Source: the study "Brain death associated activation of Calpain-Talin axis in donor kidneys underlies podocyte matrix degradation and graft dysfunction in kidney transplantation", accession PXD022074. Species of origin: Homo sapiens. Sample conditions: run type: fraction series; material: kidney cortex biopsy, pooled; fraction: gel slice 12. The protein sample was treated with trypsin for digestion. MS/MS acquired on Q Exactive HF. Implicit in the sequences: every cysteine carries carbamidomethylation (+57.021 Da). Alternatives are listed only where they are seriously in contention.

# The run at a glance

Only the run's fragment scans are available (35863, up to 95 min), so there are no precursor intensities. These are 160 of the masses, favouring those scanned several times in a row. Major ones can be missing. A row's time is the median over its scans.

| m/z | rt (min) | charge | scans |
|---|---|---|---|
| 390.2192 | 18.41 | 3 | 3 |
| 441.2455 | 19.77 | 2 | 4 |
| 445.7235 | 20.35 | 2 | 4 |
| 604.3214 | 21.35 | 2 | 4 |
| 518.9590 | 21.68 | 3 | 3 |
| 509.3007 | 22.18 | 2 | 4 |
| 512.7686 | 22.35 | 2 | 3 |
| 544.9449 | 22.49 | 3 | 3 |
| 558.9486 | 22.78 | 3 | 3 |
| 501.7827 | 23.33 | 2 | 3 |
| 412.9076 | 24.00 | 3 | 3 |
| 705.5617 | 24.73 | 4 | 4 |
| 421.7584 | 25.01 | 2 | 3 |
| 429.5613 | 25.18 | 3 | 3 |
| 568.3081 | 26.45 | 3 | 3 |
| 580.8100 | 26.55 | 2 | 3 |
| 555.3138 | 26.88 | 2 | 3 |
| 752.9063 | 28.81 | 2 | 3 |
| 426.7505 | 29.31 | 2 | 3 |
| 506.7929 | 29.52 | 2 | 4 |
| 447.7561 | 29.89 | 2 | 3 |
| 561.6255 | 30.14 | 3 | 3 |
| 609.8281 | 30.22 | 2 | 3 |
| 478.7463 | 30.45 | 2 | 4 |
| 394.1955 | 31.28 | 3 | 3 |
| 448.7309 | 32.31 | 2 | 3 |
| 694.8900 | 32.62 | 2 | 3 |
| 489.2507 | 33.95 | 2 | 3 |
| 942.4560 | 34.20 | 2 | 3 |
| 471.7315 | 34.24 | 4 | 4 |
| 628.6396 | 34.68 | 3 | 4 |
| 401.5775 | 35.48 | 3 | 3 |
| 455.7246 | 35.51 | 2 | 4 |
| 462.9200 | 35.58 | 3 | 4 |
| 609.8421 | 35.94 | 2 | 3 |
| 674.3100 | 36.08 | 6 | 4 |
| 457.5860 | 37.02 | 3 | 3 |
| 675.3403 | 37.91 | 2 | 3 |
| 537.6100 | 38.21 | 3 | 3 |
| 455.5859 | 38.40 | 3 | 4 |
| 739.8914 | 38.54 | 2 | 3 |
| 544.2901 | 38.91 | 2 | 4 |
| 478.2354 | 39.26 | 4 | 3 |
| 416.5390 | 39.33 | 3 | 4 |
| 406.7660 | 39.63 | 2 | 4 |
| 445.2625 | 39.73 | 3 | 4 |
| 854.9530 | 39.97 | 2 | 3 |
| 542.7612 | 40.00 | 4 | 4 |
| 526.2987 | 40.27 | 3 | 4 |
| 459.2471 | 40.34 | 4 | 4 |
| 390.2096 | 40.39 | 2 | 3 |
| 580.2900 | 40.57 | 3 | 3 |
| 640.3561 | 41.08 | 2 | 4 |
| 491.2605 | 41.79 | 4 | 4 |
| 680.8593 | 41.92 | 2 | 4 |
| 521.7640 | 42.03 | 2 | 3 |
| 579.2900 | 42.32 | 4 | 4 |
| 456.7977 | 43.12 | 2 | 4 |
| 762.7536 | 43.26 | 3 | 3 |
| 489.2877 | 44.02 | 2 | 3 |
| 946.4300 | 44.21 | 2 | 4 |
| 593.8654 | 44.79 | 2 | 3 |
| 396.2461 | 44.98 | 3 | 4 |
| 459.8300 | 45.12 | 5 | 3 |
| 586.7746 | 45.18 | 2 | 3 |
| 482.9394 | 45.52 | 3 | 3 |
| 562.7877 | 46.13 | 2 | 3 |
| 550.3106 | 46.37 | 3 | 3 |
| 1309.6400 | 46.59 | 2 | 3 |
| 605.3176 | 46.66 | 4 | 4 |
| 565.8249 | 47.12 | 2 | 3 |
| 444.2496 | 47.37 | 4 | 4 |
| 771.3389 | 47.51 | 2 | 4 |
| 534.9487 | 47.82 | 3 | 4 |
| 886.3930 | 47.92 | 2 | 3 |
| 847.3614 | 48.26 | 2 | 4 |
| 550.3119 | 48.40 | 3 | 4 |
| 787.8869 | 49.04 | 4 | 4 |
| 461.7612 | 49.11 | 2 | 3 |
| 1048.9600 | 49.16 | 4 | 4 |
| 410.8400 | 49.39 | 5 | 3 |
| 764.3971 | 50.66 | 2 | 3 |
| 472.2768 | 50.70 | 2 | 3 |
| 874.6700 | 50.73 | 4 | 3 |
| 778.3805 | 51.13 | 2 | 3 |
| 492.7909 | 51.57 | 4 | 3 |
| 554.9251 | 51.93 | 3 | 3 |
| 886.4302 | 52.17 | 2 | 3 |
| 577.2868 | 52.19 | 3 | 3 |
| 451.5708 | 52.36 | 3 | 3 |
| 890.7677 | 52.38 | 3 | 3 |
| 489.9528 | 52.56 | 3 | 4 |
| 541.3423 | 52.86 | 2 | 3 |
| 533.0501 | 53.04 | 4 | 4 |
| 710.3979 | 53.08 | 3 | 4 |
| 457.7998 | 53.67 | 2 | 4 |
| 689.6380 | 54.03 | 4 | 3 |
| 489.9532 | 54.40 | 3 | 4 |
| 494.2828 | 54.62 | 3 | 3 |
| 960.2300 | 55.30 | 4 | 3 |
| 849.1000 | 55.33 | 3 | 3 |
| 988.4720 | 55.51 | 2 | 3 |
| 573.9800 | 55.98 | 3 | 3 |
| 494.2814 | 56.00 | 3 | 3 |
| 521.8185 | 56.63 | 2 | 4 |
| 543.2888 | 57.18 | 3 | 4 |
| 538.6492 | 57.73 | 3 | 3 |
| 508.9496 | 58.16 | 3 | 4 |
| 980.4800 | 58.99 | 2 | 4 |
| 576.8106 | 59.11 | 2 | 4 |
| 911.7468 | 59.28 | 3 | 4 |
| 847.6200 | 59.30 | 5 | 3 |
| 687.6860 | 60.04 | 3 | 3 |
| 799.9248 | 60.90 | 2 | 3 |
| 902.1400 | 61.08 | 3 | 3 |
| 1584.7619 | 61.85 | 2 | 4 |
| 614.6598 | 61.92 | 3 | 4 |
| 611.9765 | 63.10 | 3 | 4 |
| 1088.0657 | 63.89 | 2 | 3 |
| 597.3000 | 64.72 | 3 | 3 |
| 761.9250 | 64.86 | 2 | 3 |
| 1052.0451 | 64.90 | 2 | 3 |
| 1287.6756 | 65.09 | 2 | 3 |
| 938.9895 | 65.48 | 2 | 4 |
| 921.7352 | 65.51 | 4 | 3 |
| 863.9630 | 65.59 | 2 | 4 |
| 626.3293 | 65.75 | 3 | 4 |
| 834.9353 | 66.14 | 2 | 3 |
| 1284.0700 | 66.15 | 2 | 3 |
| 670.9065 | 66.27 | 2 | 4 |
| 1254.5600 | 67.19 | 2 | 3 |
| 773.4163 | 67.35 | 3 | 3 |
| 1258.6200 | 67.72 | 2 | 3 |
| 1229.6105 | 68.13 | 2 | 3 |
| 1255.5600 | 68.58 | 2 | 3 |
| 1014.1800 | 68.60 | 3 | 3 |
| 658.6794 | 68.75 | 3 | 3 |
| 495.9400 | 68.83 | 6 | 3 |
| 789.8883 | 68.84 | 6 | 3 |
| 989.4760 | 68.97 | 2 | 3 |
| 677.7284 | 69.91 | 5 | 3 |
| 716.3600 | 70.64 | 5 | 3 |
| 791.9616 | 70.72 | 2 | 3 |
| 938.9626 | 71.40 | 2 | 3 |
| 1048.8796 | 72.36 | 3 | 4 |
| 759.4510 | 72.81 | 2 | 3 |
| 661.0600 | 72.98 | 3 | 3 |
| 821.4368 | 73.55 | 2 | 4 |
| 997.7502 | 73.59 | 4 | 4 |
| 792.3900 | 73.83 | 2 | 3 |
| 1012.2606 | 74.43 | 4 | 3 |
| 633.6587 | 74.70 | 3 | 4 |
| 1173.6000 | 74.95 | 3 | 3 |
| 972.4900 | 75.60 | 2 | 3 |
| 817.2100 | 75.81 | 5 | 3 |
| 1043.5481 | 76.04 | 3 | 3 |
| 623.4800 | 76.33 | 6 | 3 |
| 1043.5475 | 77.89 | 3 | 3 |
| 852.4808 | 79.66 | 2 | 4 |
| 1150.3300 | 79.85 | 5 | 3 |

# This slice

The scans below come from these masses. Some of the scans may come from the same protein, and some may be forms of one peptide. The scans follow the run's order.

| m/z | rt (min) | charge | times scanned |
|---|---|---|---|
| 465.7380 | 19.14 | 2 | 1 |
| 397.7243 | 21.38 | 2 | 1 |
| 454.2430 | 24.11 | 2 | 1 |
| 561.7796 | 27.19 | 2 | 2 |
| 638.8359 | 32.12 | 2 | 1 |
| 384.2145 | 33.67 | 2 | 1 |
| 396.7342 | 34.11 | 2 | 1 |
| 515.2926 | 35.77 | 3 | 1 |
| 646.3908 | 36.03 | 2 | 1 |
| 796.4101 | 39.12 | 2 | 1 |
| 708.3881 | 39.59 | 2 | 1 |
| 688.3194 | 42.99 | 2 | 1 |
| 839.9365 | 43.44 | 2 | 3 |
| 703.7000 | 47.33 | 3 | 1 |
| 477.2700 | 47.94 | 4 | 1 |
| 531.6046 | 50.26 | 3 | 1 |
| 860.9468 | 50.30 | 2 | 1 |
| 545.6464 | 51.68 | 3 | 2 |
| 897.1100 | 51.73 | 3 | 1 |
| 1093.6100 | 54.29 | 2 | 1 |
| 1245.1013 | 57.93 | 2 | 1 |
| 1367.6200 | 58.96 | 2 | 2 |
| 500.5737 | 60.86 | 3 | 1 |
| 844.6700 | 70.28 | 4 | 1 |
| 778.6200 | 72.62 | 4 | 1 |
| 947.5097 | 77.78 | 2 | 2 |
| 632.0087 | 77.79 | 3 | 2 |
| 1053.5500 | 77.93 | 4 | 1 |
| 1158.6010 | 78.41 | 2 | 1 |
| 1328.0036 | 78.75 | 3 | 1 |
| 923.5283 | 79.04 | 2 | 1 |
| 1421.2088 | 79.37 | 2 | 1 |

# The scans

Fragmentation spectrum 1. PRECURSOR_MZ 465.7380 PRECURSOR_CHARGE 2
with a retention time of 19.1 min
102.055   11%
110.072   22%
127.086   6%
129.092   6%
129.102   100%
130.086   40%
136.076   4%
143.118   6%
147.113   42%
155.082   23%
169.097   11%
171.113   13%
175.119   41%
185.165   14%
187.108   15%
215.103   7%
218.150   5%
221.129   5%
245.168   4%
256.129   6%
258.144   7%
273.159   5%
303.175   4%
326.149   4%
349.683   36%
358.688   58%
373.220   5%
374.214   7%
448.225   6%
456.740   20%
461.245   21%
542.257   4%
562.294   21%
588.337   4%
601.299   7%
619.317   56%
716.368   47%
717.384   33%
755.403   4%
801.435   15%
Peak identities: y1 +R (175.119), y2 +Q (303.175), y3 +A (374.214), y4 +S (461.245), y5 +T (562.294), y6 +G (619.317), y7 +P (716.368), y7++ (358.688), b2 +VD (215.103), y6-H2O (601.299), y7-H2O++ (349.683), a2 (187.108), internal PG-CO (127.086), internal PG (155.082), internal PGT (256.129), internal PGTSAQ (542.257)
Top candidate: VDPGTSAQR
Confidence: 99%

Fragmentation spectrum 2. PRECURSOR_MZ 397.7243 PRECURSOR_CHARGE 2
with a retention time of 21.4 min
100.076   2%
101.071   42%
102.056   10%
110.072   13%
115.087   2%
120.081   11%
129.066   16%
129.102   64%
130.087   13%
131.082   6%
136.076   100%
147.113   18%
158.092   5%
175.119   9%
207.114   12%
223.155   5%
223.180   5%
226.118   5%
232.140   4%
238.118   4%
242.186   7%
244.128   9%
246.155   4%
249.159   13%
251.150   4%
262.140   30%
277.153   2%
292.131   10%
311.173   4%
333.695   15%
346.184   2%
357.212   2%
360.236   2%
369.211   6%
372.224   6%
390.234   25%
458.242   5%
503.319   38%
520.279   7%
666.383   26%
Peak identities: y1 +K (147.113), y2 +D (262.140), y3 +K (390.234), y4 +L (503.319), y5 +Y (666.383), y5++ (333.695), y6++ +A (369.211), b2 +GA (129.066), b3 +Y (292.131), y1-H2O (129.102), y1-NH3 (130.087), y2-H2O (244.128), y3-H2O (372.224), a2 (101.071), internal LK (242.186), internal YL-CO (249.159), internal YL (277.153), internal LKD (357.212), internal YLKD (520.279), Imm-Y (136.076)
Top candidate: GAYLKDK
Confidence: 99%

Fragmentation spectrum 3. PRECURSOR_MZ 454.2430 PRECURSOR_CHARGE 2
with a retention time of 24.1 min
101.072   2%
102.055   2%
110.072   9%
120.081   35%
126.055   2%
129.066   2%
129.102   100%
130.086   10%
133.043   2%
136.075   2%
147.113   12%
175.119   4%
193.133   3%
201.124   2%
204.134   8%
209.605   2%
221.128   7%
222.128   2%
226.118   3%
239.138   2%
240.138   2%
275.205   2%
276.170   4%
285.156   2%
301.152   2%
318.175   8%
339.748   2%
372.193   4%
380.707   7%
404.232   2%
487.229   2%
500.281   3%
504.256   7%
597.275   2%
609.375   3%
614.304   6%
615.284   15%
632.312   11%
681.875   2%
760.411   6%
Peak identities: y1 +K (147.113), y2 +G (204.134), y3 +N (318.175), y4 +W (504.256), y5 +Q (632.312), y6 +K (760.411), y6++ (380.707), b2 +FK (276.170), b3 +Q (404.232), y1-H2O (129.102), y1-NH3 (130.086), y3-NH3 (301.152), y4-NH3 (487.229), y5-NH3 (615.284), y6-NH3++ (372.193), Imm-Q (101.072), Imm-F (120.081)
Top candidate: FKQWNGK
Confidence: 99%

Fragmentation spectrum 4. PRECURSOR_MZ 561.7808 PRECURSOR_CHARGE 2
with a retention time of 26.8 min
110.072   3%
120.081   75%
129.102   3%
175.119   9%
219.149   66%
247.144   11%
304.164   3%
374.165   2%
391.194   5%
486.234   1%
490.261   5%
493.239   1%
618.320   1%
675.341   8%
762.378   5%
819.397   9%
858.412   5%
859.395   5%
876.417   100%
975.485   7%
Peak identities: y1 +R (175.119), y3 +SE (391.194), y4 +V (490.261), y5 +Q (618.320), y6 +G (675.341), y7 +S (762.378), y9 +GG (876.417), y10 +V (975.485), b2 +FV (247.144), b3 +G (304.164), b9 (819.397), y3-NH3 (374.165), y9-H2O (858.412), y9-NH3 (859.395), a2 (219.149), Imm-F (120.081)
Top candidate: FVGGSGQVSER
Confidence: 99%

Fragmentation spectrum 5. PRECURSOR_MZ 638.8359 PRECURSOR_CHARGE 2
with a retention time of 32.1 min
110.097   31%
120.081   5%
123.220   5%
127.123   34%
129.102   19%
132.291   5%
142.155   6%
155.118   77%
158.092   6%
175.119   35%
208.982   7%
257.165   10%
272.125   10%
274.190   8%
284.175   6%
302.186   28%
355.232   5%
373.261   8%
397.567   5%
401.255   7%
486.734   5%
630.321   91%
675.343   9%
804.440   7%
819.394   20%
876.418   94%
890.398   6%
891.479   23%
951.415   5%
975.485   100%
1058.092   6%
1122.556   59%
Against scan 4, this peptide measures about 154.11 Da heavier. Shared peaks include scan 4's y1, y6, y9 and y10. Shifted by that mass: that scan's b2 to 401.255 (b3 here).
Peak identities: y1 +R (175.119), y6 (675.343), y8 +GS (819.394), y9 +G (876.418), y10 +V (975.485), y11 +F (1122.556), b1 +(+26)-K (155.118), b2 +F (302.186), b3 +V (401.255), y1-NH3 (158.092), b2-H2O (284.175), a1 (127.123), a2 (274.190), a3 (373.261), p-NH3++ (630.321), Imm-F (120.081)
Top candidate: (+26)-KFVGGSGQVSER
Confidence: 90%

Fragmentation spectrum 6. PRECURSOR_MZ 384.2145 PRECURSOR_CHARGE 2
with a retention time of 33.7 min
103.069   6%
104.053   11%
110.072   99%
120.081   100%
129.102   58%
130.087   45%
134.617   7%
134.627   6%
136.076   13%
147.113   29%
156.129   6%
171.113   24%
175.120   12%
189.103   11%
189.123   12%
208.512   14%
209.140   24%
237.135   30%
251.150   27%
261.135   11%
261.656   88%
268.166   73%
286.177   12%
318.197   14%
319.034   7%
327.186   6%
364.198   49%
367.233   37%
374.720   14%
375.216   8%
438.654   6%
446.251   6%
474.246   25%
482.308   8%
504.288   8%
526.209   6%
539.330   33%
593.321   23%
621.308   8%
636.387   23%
Peak identities: y1 +R (175.120), y4 +PLP (482.308), y5 +G (539.330), y6 +P (636.387), b6 (593.321), y5-NH3++ (261.656), p-H2O++ (375.216), internal GPL (268.166), Imm-M (104.053)
Top candidate: MPGPLPR
Confidence: 65%

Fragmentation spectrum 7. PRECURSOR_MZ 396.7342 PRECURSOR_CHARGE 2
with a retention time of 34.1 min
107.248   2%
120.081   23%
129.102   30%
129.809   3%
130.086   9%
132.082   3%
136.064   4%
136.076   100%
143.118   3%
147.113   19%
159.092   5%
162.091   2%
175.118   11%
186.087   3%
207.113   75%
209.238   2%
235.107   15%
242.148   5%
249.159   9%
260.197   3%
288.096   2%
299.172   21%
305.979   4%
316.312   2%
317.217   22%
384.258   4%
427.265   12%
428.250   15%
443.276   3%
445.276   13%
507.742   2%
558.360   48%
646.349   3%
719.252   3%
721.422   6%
Peak identities: y1 +K (147.113), y2 +L (260.197), y3 +G (317.217), y4 +Q (445.276), y5 +I (558.360), y6 +Y (721.422), b2 +AY (235.107), b6 (646.349), y1-H2O (129.102), y1-NH3 (130.086), y4-H2O (427.265), y4-NH3 (428.250), a2 (207.113), internal QG (186.087), internal IQ (242.148), internal IQG (299.172), Imm-Y (136.076)
Top candidate: AYIQGLK
Confidence: 99%

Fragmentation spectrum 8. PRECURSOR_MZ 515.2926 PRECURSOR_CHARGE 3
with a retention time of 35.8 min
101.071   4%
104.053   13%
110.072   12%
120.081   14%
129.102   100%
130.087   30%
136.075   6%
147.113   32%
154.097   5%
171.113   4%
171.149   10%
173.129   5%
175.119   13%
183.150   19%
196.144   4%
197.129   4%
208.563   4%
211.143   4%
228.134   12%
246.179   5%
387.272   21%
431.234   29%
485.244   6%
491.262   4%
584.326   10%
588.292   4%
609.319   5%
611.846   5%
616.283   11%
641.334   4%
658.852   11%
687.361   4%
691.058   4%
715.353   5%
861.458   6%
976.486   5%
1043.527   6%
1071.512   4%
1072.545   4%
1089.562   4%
Peak identities: y1 +K (147.113), y2 +V (246.179), y4 +NM (491.262), y7 +VRD (861.458), y7++ (431.234), y8 +D (976.486), y9 +L (1089.562), y10++ +Q (609.319), y11++ +V (658.852), b10++ (584.326), y1-H2O (129.102), y1-NH3 (130.087), y9-NH3 (1072.545), b2-NH3 (211.143), b11-NH3++ (641.334), internal VRDN (485.244), Imm-Q (101.071), Imm-M (104.053)
Top candidate: KVVQLDVRDNMVK
Confidence: 99%

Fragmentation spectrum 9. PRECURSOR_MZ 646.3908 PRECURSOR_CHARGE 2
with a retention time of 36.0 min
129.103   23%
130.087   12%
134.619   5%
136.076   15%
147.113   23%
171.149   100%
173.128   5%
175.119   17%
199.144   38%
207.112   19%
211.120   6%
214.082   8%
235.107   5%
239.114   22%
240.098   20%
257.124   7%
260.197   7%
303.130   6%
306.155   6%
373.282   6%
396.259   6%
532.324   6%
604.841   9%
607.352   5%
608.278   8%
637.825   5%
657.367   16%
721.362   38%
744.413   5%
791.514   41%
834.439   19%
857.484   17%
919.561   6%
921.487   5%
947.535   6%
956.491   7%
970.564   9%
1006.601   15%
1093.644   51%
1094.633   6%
Peak identities: y1 +K (147.113), y2 +L (260.197), y3 +L (373.282), y7 (791.514), y7++ (396.259), y9 +GA (919.561), y10 +S (1006.601), y11 +S (1093.644), b2 +VV (199.144), y1-H2O (129.103), y1-NH3 (130.087), a2 (171.149), internal SSGA (303.130), internal APH (306.155), internal PHAIL (532.324)
Top candidate: VVSSGAPHAILLK
Confidence: 99%

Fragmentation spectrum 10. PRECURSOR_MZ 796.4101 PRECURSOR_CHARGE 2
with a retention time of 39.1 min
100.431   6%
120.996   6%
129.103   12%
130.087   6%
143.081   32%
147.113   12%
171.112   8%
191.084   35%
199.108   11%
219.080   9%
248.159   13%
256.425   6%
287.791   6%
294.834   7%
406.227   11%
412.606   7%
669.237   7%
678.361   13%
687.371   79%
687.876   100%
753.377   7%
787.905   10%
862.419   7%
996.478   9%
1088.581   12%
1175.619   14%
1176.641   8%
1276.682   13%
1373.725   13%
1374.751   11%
Peak identities: y1 +K (147.113), y2 +T (248.159), y4 +SA (406.227), y12 (1175.619), y13 +T (1276.682), y14 +P (1373.725), y14++ (687.371), b2 +SM (219.080), y1-H2O (129.103), y1-NH3 (130.087), y14-H2O++ (678.361), a2 (191.084), p-NH3++ (787.905), internal VA (171.112), internal PT (199.108), y14++ isotope (687.876)
Top candidate: SMPTSGALDRVASATK
Confidence: 90%

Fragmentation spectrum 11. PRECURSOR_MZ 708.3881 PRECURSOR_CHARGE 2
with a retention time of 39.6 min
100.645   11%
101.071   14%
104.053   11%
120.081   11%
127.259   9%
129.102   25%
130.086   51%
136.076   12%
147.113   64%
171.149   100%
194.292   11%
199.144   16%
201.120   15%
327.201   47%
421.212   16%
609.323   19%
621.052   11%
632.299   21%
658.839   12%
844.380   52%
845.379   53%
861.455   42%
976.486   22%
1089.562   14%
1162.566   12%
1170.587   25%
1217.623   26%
Compared with scan 8, this peptide measures about 128.09 Da lighter. The peaks in common include that scan's y1, y7, y8, y9 and y10++.
Peak identities: y1 +K (147.113), y7 (861.455), y8 +D (976.486), y9 +L (1089.562), y10 +Q (1217.623), y10++ (609.323), b2 +VV (199.144), b3 +Q (327.201), b10 (1170.587), y1-H2O (129.102), y1-NH3 (130.086), a2 (171.149), Imm-Q (101.071), Imm-M (104.053)
Top candidate: VVQLDVRDNMVK
Confidence: 99%

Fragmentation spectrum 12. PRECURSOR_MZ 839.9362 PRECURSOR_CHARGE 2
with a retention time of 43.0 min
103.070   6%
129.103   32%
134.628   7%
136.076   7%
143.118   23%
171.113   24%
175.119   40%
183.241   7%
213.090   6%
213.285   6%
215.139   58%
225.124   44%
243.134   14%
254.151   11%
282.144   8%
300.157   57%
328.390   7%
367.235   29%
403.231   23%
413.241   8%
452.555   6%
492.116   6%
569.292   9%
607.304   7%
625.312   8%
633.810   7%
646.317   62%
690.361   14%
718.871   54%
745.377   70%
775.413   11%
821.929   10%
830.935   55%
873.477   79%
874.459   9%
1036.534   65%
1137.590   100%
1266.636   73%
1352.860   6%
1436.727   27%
Peak identities: y1 +R (175.119), y3 +VE (403.231), y5 +NE (646.317), y6 +V (745.377), y7 +K (873.477), y8 +Y (1036.534), y9 +T (1137.590), y9++ (569.292), y10 +E (1266.636), y10++ (633.810), y11++ +L (690.361), y12 +G (1436.727), y12++ (718.871), y13++ +L (775.413), b2 +EL (243.134), b3 +G (300.157), b4 +L (413.241), b2-H2O (225.124), b3-H2O (282.144), b6-H2O (625.312), a2 (215.139), p-H2O++ (830.935), internal LG-CO (143.118), internal LG (171.113), Imm-Y (136.076)
Top candidate: ELGLETYKVNEVER
Confidence: 99%

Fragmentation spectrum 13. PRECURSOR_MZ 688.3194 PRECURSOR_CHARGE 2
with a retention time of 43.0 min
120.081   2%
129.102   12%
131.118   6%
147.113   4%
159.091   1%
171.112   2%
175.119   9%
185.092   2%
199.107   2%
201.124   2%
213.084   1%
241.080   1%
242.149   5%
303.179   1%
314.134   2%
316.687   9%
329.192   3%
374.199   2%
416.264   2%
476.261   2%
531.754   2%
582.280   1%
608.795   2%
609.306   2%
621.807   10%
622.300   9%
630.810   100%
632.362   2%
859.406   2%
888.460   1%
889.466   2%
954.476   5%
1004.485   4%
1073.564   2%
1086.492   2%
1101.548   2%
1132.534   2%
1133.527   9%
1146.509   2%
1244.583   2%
Peak identities: y1 +R (175.119), y3 +PG (329.192), y4 +F (476.261), y5 +R (632.362), y5++ (316.687), y6++ +D (374.199), y8++ +WE (531.754), y9++ +T (582.280), y10++ +P (630.810), b2 +DP (213.084), b3 +T (314.134), y7-NH3 (859.406), y10-H2O++ (621.807), y10-NH3++ (622.300), a2 (185.092), internal PT-CO (171.112), internal PT (199.107), Imm-F (120.081), Imm-W (159.091)
Top candidate: DPTWEDRFPGR
Confidence: 90%

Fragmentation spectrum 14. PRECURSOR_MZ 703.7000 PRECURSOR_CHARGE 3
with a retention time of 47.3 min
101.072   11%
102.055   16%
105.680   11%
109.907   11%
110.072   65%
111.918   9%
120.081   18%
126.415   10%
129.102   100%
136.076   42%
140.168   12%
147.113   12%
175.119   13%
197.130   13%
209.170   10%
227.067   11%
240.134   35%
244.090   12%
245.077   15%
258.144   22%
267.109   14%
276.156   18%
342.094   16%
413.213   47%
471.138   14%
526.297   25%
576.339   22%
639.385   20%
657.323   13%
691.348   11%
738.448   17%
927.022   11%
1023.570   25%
Peak identities: y1 +K (147.113), y2 +E (276.156), y3 +H (413.213), y4 +I (526.297), y5 +I (639.385), y6 +V (738.448), y9 +GDI (1023.570), y10++ +K (576.339), b2 +QD (244.090), y1-H2O (129.102), y2-H2O (258.144), b2-NH3 (227.067), b3-NH3 (342.094), b4-NH3 (471.138), a1 (101.072), internal DE (245.077), internal HE (267.109), Imm-E (102.055), Imm-H (110.072)
Top candidate: QDDELNLEKGDIVIIHEK selected as M+1
Confidence: 65%
Other contenders: Q(deam)DDELNLEKGDIVIIHEK [20%]; QDDELN(deam)LEKGDIVIIHEK [10%]
A deamidated peptide is hard to tell from a heavier isotope of the unmodified one.

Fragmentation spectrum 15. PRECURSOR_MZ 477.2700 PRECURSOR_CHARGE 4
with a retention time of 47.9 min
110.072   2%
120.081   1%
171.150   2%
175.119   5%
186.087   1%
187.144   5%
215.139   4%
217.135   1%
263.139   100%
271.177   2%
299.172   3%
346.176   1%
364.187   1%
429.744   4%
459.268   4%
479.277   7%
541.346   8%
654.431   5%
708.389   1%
Peak identities: y1 +R (175.119), y7++ (429.744), y8++ +V (479.277), Imm-H (110.072)
Top candidate: LLHDSGLNVVVLEARDR
Confidence: 60%

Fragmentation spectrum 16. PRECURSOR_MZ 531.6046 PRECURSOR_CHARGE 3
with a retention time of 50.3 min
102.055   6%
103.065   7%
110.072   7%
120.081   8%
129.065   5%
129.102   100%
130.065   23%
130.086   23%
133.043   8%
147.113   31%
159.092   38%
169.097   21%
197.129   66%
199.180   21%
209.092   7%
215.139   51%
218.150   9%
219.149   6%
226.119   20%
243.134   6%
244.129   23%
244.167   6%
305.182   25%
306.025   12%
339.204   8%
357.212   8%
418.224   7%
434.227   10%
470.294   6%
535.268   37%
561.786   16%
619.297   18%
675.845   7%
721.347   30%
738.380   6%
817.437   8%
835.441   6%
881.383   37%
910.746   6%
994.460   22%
Peak identities: y1 +K (147.113), y2 +A (218.150), y3 +S (305.182), y4 +E (434.227), y5 +T (535.268), y6 +W (721.347), y7 +C (881.383), y8 +L (994.460), y9++ +K (561.786), y10++ +D (619.297), y11++ +L (675.845), b2 +EL (243.134), y1-H2O (129.102), y1-NH3 (130.086), a1 (102.055), a2 (215.139), internal DK (244.129), internal LDK (357.212), internal LLDK (470.294), Imm-C(cam) (133.043), Imm-W (159.092)
Top candidate: ELLDKLCWTESAK
Confidence: 99%

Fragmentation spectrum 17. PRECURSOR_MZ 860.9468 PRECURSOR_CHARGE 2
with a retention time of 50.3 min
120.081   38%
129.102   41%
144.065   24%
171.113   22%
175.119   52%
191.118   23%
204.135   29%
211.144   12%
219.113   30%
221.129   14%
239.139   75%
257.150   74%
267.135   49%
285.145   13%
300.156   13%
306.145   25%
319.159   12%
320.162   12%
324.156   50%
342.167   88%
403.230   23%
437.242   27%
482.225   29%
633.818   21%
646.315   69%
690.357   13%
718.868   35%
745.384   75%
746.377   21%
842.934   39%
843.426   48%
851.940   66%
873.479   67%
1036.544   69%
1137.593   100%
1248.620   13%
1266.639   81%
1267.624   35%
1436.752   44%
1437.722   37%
Compared with scan 12, the neutral mass is about 42.02 Da heavier. The peaks in common include that scan's y7, y8, y9, y10, y10++, y11++, y12 and y12++.
Peak identities: y1 +R (175.119), y3 +VE (403.230), y5 +NE (646.315), y6 +V (745.384), y7 +K (873.479), y7++ (437.242), y8 +Y (1036.544), y9 +T (1137.593), y10 +E (1266.639), y10++ (633.818), y11++ +L (690.357), y12 +G (1436.752), y12++ (718.868), b2 +(ac)-EL (285.145), b3 +G (342.167), y10-H2O (1248.620), b2-H2O (267.135), b3-H2O (324.156), a1 (144.065), a2 (257.150), p-H2O++ (851.940), internal LG (171.113), internal GLE (300.156)
Top candidate: (ac)-ELGLETYKVNEVER
Confidence: 65%

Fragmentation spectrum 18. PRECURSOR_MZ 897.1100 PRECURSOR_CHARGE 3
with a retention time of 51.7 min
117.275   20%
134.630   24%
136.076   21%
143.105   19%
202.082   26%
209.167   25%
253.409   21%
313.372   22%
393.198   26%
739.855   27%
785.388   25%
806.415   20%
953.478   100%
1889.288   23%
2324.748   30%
Peak identities: y8 (785.388), y8++ (393.198), y10 +PA (953.478), y15++ (739.855), internal SN (202.082)
Top candidate: AKAAEMVPDLPSPPMEAPAPASNPSGR selected as M+1
Confidence: 60%

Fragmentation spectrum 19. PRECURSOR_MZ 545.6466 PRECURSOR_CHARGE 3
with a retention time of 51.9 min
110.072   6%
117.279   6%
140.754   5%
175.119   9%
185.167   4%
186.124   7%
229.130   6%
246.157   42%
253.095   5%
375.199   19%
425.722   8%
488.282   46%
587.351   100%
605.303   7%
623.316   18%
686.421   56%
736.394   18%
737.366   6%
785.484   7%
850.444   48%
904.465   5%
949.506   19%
Peak identities: y1 +R (175.119), y2 +A (246.157), y3 +E (375.199), y4 +L (488.282), y5 +V (587.351), y6 +V (686.421), y7 +V (785.484), b6 (623.316), b7 +L (736.394), b8 +N (850.444), b8++ (425.722), b9 +V (949.506), y2-NH3 (229.130), b6-H2O (605.303), internal HD (253.095), Imm-H (110.072)
Top candidate: LLHDSGLNVVVLEAR
Confidence: 99%

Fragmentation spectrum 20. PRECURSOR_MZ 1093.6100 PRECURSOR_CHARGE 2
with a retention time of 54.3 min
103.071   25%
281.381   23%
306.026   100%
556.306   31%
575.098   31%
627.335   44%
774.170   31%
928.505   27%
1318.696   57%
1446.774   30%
Peak identities: y11 (1318.696), y12 +K (1446.774), b5 (556.306), b6 +A (627.335), y16-NH3++ (928.505)
Top candidate: AIELEAIKPTYQVLNVQEK
Confidence: 60%

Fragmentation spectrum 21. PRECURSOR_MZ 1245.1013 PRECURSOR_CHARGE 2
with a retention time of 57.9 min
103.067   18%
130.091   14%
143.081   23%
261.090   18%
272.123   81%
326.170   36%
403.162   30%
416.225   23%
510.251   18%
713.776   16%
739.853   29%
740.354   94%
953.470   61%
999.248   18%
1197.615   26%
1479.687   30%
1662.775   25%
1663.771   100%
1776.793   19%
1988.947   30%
Peak identities: y4 (416.225), y10 (953.470), y15++ (739.853), y17 +PS (1662.775), b2 +AA (143.081), b3 +E (272.123), b4 +M (403.162), internal PDL (326.170), internal PDLPS (510.251)
Top candidate: AAEMVPDLPSPPMEAPAPASNPSGR
Confidence: 90%

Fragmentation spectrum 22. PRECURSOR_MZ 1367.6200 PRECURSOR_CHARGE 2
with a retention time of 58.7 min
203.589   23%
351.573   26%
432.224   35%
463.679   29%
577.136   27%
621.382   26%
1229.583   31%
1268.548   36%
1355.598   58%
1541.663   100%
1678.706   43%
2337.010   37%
Peak identities: y4 (432.224), y12 (1268.548), y13 +S (1355.598), y14 +W (1541.663), y15 +H (1678.706)
Top candidate: IYFAGTETATHWSGYMEGAVEAGER selected as M+1
Confidence: 60%

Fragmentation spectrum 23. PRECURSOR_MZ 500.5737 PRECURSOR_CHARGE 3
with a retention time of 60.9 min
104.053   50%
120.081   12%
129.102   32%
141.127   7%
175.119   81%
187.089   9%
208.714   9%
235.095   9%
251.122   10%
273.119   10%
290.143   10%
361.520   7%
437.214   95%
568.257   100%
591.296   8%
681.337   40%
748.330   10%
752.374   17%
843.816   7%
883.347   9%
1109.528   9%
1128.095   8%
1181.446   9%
Peak identities: y1 +R (175.119), y2 +D (290.143), y3 +F (437.214), y4 +M (568.257), y5 +L (681.337), y6 +A (752.374), y9 +DLE (1109.528), b6 (748.330), y2-NH3 (273.119), b3-H2O++ (187.089), a2 (235.095), Imm-M (104.053), Imm-F (120.081)
Top candidate: MMKDLEALMFDR
Confidence: 99%

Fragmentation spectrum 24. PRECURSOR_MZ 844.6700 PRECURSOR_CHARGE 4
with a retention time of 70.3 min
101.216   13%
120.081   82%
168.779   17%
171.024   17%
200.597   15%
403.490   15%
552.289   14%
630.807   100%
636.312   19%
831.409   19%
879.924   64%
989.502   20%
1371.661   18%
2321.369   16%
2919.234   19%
Peak identities: y10++ (630.807), y14++ (831.409), y15++ +P (879.924), b10++ (552.289), b24++ (1371.661), Imm-F (120.081)
Top candidate: EEAAEHIPLLFFAFPSAKDPTWEDRFPGR selected as M+2
Confidence: 60%

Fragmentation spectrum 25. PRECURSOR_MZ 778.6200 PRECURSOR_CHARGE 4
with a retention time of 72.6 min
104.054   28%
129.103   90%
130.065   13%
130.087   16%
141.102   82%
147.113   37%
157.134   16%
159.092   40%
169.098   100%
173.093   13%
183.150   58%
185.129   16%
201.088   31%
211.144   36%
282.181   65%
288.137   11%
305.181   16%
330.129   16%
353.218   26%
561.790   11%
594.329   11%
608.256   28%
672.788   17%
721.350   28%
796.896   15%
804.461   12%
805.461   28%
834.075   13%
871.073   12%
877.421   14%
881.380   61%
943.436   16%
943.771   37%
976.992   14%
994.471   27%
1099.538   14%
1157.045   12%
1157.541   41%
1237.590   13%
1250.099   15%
Peak identities: y1 +K (147.113), y3 +SA (305.181), y6 +WTE (721.350), y7 +C (881.380), y8 +L (994.471), y9++ +K (561.790), y10 +D (1237.590), y13++ +ELL (796.896), y16++ +TMK (976.992), y18++ +NM (1099.538), y19++ +D (1157.045), y20++ +W (1250.099), y23+++ +AEE (943.436), b2 +AP (169.098), b3 +L (282.181), b4 +A (353.218), y1-H2O (129.103), y1-NH3 (130.087), a2 (141.102), internal LA-CO (157.134), internal AE-CO (173.093), internal PL-CO (183.150), internal LA (185.129), internal AE (201.088), internal PL (211.144), internal AEE (330.129), Imm-M (104.054), Imm-W (159.092), y23+++ isotope (943.771), y19++ isotope (1157.541)
Top candidate: APLAEEWDNMTMKELLDKLCWTESAK selected as M+2
Confidence: 85%
Other contenders: APLAEEWDN(deam)MTMKELLDKLCWTESAK selected as M+1 [15%]
A deamidated peptide is hard to tell from a heavier isotope of the unmodified one.

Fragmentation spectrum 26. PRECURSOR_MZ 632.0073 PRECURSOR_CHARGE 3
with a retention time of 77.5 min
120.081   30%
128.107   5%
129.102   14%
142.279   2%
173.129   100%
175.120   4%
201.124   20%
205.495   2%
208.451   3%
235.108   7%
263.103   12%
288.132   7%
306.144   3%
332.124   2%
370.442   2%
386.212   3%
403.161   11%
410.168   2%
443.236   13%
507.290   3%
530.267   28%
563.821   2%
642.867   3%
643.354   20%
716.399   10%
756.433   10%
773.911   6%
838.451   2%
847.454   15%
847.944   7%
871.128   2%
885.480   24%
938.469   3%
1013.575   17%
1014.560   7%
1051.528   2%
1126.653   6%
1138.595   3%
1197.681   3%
Peak identities: y1 +R (175.120), y3 +PN (386.212), y4 +G (443.236), y5 +S (530.267), y6 +L (643.354), y7 +L (756.433), y8 +E (885.480), y9 +K (1013.575), y9++ (507.290), y10 +L (1126.653), y11 +A (1197.681), y12++ +S (642.867), y13++ +F (716.399), y14++ +D (773.911), y15++ +F (847.454), b2 +SI (201.124), b10 (1138.595), y15-H2O++ (838.451), a2 (173.129), internal FS (235.108), internal FD (263.103), internal FSA-H2O (288.132), internal FSA (306.144), internal FDF (410.168), Imm-F (120.081)
Top candidate: SIFDFSALKELLSGPNR
Confidence: 99%

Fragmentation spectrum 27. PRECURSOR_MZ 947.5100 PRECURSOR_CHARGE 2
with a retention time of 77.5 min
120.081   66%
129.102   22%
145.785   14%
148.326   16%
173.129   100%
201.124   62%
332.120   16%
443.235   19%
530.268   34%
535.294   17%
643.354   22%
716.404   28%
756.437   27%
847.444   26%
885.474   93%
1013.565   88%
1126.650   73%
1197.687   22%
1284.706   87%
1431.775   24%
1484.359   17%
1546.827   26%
The same neutral mass as scan 26, at another charge and at about the same time. The peaks in common include scan 26's y6, y7, y8, y9, y10, y11, y13++ and y15++.
Peak identities: y4 (443.235), y5 +S (530.268), y6 +L (643.354), y7 +L (756.437), y8 +E (885.474), y9 +K (1013.565), y10 +L (1126.650), y11 +A (1197.687), y12 +S (1284.706), y13 +F (1431.775), y13++ (716.404), y14 +D (1546.827), y15++ +F (847.444), b2 +SI (201.124), a2 (173.129), Imm-F (120.081)
Top candidate: SIFDFSALKELLSGPNR
Confidence: 99%

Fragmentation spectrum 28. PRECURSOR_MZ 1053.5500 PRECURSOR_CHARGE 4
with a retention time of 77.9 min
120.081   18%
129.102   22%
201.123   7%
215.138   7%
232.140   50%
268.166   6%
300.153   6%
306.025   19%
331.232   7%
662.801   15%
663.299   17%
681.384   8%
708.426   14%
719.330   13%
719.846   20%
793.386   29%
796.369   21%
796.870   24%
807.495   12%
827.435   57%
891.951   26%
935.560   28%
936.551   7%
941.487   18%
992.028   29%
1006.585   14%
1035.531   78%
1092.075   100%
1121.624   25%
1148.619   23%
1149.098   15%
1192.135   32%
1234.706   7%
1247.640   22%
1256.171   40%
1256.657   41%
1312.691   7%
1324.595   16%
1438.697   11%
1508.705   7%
Peak identities: y2 +GR (232.140), y16++ (827.435), y17++ +E (891.951), y18++ +V (941.487), y19++ +T (992.028), y20++ +S (1035.531), y21++ +I (1092.075), y22++ +I (1148.619), y23++ +S (1192.135), y24++ +Q (1256.171), y25++ +I (1312.691), b13 (1438.697), b13++ (719.846), b14++ +F (793.386), y24-NH3++ (1247.640), internal SI (201.123), internal TL (215.138), Imm-F (120.081)
Top candidate: VKVFQSSANYAENFIQSIISTVEPAQRQEATLVVGGDGR selected as M+2
Confidence: 85%

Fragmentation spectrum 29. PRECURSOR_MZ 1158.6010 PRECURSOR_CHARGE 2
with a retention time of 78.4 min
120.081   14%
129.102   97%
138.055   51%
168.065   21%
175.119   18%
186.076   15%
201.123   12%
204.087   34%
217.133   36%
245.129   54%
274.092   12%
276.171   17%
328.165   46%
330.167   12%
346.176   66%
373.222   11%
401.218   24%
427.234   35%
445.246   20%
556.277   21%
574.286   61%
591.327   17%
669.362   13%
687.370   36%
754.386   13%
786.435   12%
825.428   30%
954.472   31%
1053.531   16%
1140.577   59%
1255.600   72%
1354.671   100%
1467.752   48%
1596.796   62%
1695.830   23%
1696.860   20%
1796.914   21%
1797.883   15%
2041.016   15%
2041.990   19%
Peak identities: y1 +R (175.119), y5 (591.327), y6 +Y (754.386), y7 +A (825.428), y8 +E (954.472), y9 +V (1053.531), y10 +S (1140.577), y11 +D (1255.600), y12 +V (1354.671), y13 +I (1467.752), y14 +E (1596.796), y18 (2041.016), b2 +FK (276.171), b3 +P (373.222), b16 (1796.914), internal TV (201.123), internal PF-CO (217.133), internal PF (245.129), internal PFT-H2O (328.165), internal TVE (330.167), internal PFT (346.176), internal PFTV (445.246), internal PFTVE (574.286), internal PFTVEI (687.370), Imm-F (120.081)
Top candidate: FKPFTVEIVDSVEAYATMLR
Confidence: 99%

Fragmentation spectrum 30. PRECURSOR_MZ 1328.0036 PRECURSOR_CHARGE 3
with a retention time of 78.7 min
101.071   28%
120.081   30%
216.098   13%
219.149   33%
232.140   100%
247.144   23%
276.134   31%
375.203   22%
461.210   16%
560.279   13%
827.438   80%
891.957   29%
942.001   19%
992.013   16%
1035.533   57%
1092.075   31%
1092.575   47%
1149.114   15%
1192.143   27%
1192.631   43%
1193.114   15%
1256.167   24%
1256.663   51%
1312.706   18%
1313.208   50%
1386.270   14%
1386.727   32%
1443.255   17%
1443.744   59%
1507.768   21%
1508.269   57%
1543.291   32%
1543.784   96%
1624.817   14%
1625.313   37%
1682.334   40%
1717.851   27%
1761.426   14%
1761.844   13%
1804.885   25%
Peak identities: y2 +GR (232.140), y5 +GGD (461.210), y6 +V (560.279), y16++ (827.438), y17++ +E (891.957), y19++ +TV (992.013), y20++ +S (1035.533), y21++ +I (1092.075), y23++ +SI (1192.143), y24++ +Q (1256.167), y25++ +I (1312.706), y27++ +NF (1443.255), y28++ +E (1507.768), y29++ +A (1543.291), y30++ +Y (1624.817), b2 +VF (247.144), b3 +Q (375.203), a2 (219.149), internal QS (216.098), internal FQ (276.134), Imm-Q (101.071), Imm-F (120.081), y21++ isotope (1092.575), y24++ isotope (1256.663), y25++ isotope (1313.208), y28++ isotope (1508.269), y29++ isotope (1543.784), y30++ isotope (1625.313)
Top candidate: VFQSSANYAENFIQSIISTVEPAQRQEATLVVGGDGR
Confidence: 90%

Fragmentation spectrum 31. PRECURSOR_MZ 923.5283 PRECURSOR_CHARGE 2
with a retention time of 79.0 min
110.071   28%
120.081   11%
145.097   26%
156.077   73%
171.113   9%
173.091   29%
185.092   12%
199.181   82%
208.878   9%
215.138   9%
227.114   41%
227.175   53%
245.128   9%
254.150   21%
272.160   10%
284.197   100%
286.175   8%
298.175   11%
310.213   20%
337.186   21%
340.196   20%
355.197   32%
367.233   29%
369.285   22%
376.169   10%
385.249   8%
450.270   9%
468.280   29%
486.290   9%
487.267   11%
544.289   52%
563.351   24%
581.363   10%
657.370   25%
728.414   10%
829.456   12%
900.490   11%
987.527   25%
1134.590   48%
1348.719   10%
Peak identities: y1 +H (156.077), y2 +A (227.114), y3 +L (340.196), y4 +F (487.267), y5 +G (544.289), y6 +L (657.370), y7 +A (728.414), y8 +T (829.456), y9 +A (900.490), y10 +S (987.527), y11 +F (1134.590), y13 +TI (1348.719), b2 +LI (227.175), b3 +G (284.197), b6-H2O (581.363), a2 (199.181), internal AT-CO (145.097), internal IG (171.113), internal AT (173.091), internal LT (215.138), internal GLT-H2O (254.150), internal GLT (272.160), internal TAL (286.175), Imm-H (110.071), Imm-F (120.081)
Top candidate: LIGLTTIFSATALGFLAH
Confidence: 98%

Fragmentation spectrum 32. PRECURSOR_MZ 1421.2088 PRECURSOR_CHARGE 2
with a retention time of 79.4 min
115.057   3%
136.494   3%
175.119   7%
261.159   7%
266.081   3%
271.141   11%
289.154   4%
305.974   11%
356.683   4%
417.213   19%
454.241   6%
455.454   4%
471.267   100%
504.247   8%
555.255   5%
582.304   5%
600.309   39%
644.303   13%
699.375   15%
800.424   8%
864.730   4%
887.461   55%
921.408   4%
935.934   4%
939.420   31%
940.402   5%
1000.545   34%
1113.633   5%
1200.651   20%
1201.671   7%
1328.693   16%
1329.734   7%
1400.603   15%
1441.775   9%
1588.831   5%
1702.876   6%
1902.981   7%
Peak identities: y1 +R (175.119), y4 +PAQ (471.267), y5 +E (600.309), y6 +V (699.375), y7 +T (800.424), y8 +S (887.461), y9 +I (1000.545), y10 +I (1113.633), y11 +S (1200.651), y12 +Q (1328.693), y13 +I (1441.775), y17 (1902.981), b2 +(ac)-VF (289.154), b3 +Q (417.213), b4 +S (504.247), b8 (939.420), b12 (1400.603), y4-NH3 (454.241), y5-H2O (582.304), b2-H2O (271.141), b6-H2O (644.303), b8-H2O (921.408), a2 (261.159)
Top candidate: (ac)-VFQSSANYAENFIQSIISTVEPAQR
Confidence: 90%

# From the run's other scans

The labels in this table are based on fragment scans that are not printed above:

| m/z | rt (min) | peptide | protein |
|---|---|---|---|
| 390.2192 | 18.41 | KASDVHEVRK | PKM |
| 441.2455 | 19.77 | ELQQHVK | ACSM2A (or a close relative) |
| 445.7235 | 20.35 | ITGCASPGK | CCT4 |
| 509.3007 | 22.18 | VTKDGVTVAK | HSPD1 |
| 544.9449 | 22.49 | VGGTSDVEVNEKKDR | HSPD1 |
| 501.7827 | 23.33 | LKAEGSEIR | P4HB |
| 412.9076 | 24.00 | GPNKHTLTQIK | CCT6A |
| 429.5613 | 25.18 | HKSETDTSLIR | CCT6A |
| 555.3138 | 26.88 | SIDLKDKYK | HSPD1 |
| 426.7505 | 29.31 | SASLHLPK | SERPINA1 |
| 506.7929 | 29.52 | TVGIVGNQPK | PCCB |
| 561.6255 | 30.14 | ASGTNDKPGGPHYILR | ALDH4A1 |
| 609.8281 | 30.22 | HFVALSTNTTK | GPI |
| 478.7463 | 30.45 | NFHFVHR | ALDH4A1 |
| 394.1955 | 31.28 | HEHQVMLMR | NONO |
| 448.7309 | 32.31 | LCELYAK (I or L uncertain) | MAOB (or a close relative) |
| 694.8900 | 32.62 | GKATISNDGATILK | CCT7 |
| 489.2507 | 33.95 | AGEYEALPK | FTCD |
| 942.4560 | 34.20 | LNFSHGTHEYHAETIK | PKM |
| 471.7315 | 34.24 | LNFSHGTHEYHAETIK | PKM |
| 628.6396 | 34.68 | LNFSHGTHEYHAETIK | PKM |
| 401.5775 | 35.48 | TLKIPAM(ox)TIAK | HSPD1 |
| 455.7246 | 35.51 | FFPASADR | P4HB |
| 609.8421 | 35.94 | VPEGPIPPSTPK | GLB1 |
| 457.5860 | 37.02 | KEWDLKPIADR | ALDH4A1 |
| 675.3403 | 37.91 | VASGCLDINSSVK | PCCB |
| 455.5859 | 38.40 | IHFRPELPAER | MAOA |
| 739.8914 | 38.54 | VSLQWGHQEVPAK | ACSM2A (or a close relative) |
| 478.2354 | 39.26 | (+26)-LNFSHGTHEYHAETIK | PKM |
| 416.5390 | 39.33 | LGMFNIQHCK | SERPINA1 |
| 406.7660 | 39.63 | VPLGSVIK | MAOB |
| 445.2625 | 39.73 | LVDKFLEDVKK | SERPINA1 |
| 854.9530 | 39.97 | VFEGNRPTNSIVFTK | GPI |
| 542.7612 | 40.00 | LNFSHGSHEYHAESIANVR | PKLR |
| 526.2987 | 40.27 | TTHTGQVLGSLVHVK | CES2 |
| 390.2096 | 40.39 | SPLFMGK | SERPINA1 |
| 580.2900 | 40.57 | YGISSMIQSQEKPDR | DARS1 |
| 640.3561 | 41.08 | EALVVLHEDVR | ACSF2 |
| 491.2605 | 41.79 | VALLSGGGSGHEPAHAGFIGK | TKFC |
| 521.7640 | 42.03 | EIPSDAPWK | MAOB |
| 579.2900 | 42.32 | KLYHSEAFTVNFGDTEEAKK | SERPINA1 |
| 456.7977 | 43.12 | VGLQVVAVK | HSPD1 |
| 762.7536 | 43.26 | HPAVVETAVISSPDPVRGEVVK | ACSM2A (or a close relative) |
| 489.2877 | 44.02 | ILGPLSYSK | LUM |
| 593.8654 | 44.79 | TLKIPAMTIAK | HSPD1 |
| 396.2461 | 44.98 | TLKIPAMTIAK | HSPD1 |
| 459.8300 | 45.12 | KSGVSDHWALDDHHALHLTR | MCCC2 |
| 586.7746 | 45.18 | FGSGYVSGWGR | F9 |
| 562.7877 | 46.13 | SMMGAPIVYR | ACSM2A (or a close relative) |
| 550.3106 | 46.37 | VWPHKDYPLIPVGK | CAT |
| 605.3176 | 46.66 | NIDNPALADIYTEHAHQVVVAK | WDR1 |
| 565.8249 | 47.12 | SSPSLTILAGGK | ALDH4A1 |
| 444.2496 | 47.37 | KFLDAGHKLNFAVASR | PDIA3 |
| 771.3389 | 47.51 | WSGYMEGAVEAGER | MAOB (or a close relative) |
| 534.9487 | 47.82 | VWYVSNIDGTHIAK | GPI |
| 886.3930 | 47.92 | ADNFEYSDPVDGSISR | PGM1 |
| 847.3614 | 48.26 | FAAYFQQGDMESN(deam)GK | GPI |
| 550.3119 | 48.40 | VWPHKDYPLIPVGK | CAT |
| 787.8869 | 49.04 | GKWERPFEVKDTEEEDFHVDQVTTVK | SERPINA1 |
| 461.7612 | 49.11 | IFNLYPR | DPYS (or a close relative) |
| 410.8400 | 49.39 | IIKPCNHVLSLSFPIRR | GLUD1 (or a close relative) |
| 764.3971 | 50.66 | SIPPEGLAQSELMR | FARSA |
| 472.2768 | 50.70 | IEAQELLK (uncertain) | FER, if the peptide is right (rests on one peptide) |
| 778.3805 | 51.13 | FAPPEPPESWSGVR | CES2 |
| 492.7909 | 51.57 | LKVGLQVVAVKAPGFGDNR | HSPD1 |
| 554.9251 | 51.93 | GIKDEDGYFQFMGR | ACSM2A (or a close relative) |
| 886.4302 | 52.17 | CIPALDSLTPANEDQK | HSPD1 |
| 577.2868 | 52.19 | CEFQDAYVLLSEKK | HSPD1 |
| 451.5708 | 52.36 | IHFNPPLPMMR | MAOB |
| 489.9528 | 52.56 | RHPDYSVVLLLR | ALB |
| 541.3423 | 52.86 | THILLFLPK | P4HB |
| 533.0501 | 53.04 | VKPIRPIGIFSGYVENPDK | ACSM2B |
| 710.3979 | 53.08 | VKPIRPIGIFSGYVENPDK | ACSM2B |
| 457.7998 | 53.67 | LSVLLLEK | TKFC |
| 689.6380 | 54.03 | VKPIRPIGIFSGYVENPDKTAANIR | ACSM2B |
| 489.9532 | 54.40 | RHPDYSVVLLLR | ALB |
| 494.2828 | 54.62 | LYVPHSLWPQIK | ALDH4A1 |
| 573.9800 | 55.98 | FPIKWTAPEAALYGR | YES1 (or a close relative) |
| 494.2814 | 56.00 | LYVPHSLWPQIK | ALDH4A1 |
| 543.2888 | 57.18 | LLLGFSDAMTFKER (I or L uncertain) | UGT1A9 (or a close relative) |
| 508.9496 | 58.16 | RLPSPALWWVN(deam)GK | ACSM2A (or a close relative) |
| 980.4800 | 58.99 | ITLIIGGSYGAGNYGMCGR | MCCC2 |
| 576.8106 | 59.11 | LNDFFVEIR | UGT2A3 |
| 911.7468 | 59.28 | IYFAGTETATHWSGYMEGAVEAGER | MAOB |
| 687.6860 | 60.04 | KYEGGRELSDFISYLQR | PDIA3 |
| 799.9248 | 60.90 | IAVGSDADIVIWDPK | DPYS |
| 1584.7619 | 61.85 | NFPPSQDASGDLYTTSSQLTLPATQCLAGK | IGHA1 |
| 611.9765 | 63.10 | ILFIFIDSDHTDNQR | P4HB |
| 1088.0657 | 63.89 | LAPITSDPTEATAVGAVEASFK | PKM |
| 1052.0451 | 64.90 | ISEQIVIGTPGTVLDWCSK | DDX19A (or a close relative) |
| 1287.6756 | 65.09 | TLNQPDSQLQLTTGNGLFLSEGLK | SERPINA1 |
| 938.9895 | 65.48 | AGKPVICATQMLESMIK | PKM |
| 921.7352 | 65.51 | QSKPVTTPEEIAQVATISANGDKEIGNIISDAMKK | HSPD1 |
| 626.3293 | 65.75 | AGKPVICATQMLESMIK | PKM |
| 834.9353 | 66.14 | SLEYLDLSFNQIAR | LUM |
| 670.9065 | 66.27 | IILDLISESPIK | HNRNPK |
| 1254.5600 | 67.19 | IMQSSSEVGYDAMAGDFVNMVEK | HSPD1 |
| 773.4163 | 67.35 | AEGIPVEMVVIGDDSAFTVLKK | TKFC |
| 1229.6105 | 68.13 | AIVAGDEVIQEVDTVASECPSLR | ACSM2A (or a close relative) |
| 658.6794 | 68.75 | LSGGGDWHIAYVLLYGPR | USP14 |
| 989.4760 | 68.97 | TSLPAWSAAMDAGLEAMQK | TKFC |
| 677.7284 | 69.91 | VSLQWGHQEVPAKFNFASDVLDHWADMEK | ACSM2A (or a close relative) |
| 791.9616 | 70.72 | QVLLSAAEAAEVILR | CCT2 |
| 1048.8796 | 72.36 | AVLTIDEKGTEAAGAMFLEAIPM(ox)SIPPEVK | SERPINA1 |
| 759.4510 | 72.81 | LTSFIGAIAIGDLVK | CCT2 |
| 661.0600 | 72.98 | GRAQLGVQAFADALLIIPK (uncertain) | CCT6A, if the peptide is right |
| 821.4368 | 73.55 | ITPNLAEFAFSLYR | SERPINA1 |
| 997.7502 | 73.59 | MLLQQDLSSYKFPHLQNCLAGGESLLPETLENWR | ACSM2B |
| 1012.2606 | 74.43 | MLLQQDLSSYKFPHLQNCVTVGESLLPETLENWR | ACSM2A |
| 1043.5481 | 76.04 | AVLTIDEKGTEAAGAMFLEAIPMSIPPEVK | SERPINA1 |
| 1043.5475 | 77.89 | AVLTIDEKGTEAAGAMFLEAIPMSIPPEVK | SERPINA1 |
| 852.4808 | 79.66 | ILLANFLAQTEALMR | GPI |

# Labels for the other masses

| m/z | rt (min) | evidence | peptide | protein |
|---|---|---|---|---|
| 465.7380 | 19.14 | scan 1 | VDPGTSAQR | NHERF4 |
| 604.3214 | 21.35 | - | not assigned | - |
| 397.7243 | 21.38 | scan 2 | GAYLKDK | TBRG4 |
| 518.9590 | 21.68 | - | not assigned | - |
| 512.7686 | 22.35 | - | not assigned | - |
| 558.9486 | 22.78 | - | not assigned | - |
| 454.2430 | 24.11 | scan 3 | FKQWNGK | AIFM1 |
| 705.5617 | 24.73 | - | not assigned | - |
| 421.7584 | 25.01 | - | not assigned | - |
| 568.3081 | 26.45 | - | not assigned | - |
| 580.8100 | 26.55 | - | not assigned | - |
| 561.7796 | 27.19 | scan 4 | FVGGSGQVSER | MAOB (or a close relative) |
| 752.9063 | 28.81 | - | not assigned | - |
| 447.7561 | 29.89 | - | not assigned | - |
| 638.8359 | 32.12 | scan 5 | (+26)-KFVGGSGQVSER | MAOB (or a close relative) |
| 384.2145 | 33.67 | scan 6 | MPGPLPR (uncertain) | FMOD, if the peptide is right |
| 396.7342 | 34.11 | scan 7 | AYIQGLK | RETSAT |
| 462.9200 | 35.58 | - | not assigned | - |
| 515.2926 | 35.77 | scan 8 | KVVQLDVRDNMVK | AIFM1 |
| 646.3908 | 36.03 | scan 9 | VVSSGAPHAILLK | RETSAT |
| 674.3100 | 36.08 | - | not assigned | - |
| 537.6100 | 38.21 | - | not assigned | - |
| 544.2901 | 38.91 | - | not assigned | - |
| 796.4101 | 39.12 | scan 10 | SMPTSGALDRVASATK | PGM1 |
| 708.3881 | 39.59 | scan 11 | VVQLDVRDNMVK | AIFM1 |
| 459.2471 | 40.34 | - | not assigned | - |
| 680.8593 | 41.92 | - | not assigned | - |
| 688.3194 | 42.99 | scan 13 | DPTWEDRFPGR | RETSAT |
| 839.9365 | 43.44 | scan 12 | ELGLETYKVNEVER | MAOB |
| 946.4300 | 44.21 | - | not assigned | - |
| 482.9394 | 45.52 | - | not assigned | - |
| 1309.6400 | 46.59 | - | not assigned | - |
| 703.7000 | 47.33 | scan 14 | QDDELNLEKGDIVIIHEK selected as M+1 (uncertain) | NOSTRIN |
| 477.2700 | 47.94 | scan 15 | LLHDSGLNVVVLEARDR (uncertain) | MAOB, if the peptide is right |
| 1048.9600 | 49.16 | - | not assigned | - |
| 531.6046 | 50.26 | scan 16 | ELLDKLCWTESAK | MAOB |
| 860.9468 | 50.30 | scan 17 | (ac)-ELGLETYKVNEVER (uncertain) | MAOB, if the peptide is right |
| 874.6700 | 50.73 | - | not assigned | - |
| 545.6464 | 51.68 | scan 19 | LLHDSGLNVVVLEAR | MAOB |
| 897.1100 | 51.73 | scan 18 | AKAAEMVPDLPSPPMEAPAPASNPSGR selected as M+1 (uncertain) | TOM1L2, if the peptide is right |
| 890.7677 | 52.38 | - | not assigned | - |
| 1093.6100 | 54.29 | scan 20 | AIELEAIKPTYQVLNVQEK (uncertain) | NOSTRIN, if the peptide is right |
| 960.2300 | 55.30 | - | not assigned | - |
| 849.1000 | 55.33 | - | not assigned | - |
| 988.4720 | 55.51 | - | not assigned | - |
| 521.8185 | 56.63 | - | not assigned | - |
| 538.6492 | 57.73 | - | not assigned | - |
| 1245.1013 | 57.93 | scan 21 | AAEMVPDLPSPPMEAPAPASNPSGR | TOM1L2 |
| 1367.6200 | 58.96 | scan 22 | IYFAGTETATHWSGYMEGAVEAGER selected as M+1 (uncertain) | MAOB, if the peptide is right |
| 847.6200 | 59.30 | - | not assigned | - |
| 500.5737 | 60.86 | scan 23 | MMKDLEALMFDR | PGM1 |
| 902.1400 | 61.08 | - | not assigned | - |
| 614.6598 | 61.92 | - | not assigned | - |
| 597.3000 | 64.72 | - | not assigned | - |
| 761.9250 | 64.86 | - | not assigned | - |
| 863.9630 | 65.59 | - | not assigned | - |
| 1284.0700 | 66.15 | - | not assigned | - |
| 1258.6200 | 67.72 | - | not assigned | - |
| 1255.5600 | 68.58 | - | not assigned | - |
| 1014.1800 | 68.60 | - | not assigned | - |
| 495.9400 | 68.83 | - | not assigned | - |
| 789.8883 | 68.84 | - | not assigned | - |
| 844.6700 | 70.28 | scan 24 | EEAAEHIPLLFFAFPSAKDPTWEDRFPGR selected as M+2 (uncertain) | RETSAT, if the peptide is right |
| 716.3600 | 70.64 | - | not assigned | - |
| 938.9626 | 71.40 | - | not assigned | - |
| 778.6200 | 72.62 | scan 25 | APLAEEWDNMTMKELLDKLCWTESAK selected as M+2 | MAOB |
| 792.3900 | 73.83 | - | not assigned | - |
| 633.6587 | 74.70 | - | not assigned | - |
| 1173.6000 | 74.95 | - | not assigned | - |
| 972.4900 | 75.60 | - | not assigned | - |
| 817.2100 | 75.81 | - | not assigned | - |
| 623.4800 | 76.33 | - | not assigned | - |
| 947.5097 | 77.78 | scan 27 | SIFDFSALKELLSGPNR | PGM1 |
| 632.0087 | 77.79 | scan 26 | SIFDFSALKELLSGPNR | PGM1 |
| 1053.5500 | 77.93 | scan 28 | VKVFQSSANYAENFIQSIISTVEPAQRQEATLVVGGDGR selected as M+2 | PGM1 |
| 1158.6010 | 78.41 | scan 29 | FKPFTVEIVDSVEAYATMLR | PGM1 |
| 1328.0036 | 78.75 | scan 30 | VFQSSANYAENFIQSIISTVEPAQRQEATLVVGGDGR | PGM1 |
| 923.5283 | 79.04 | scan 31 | LIGLTTIFSATALGFLAH | MAOB |
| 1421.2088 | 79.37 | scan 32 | (ac)-VFQSSANYAENFIQSIISTVEPAQR | PGM1 |
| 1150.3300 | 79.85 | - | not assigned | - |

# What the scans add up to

- Scans 3, 8 and 11: 3 peptides of Apoptosis-inducing factor 1, mitochondrial (AIFM1, O95831). These scans cover residues 193-199 and 232-244 of its 613 residues.
- Scans 4, 5, 12, 16, 19, 25 and 31: 7 peptides of Amine oxidase [flavin-containing] B (MAOB, P27338). These scans cover residues 22-36, 74-87, 137-162, 209-220 and 495-512 of its 520 residues. 2 of the peptides could also come from a close relative. Scans 15, 17 and 22 may belong here too.
- Scans 7, 9 and 13: 3 peptides of All-trans-retinol 13,14-reductase (RETSAT, Q6NUM9). These scans cover residues 175-181, 200-212 and 447-457 of its 610 residues. Scan 24 may belong here too.
- Scans 10, 23, 26, 27, 28, 29, 30 and 32: 7 peptides of Phosphoglucomutase-1 (PGM1, P36871). These scans cover residues 26-64, 181-217, 334-349 and 441-452 of its 562 residues.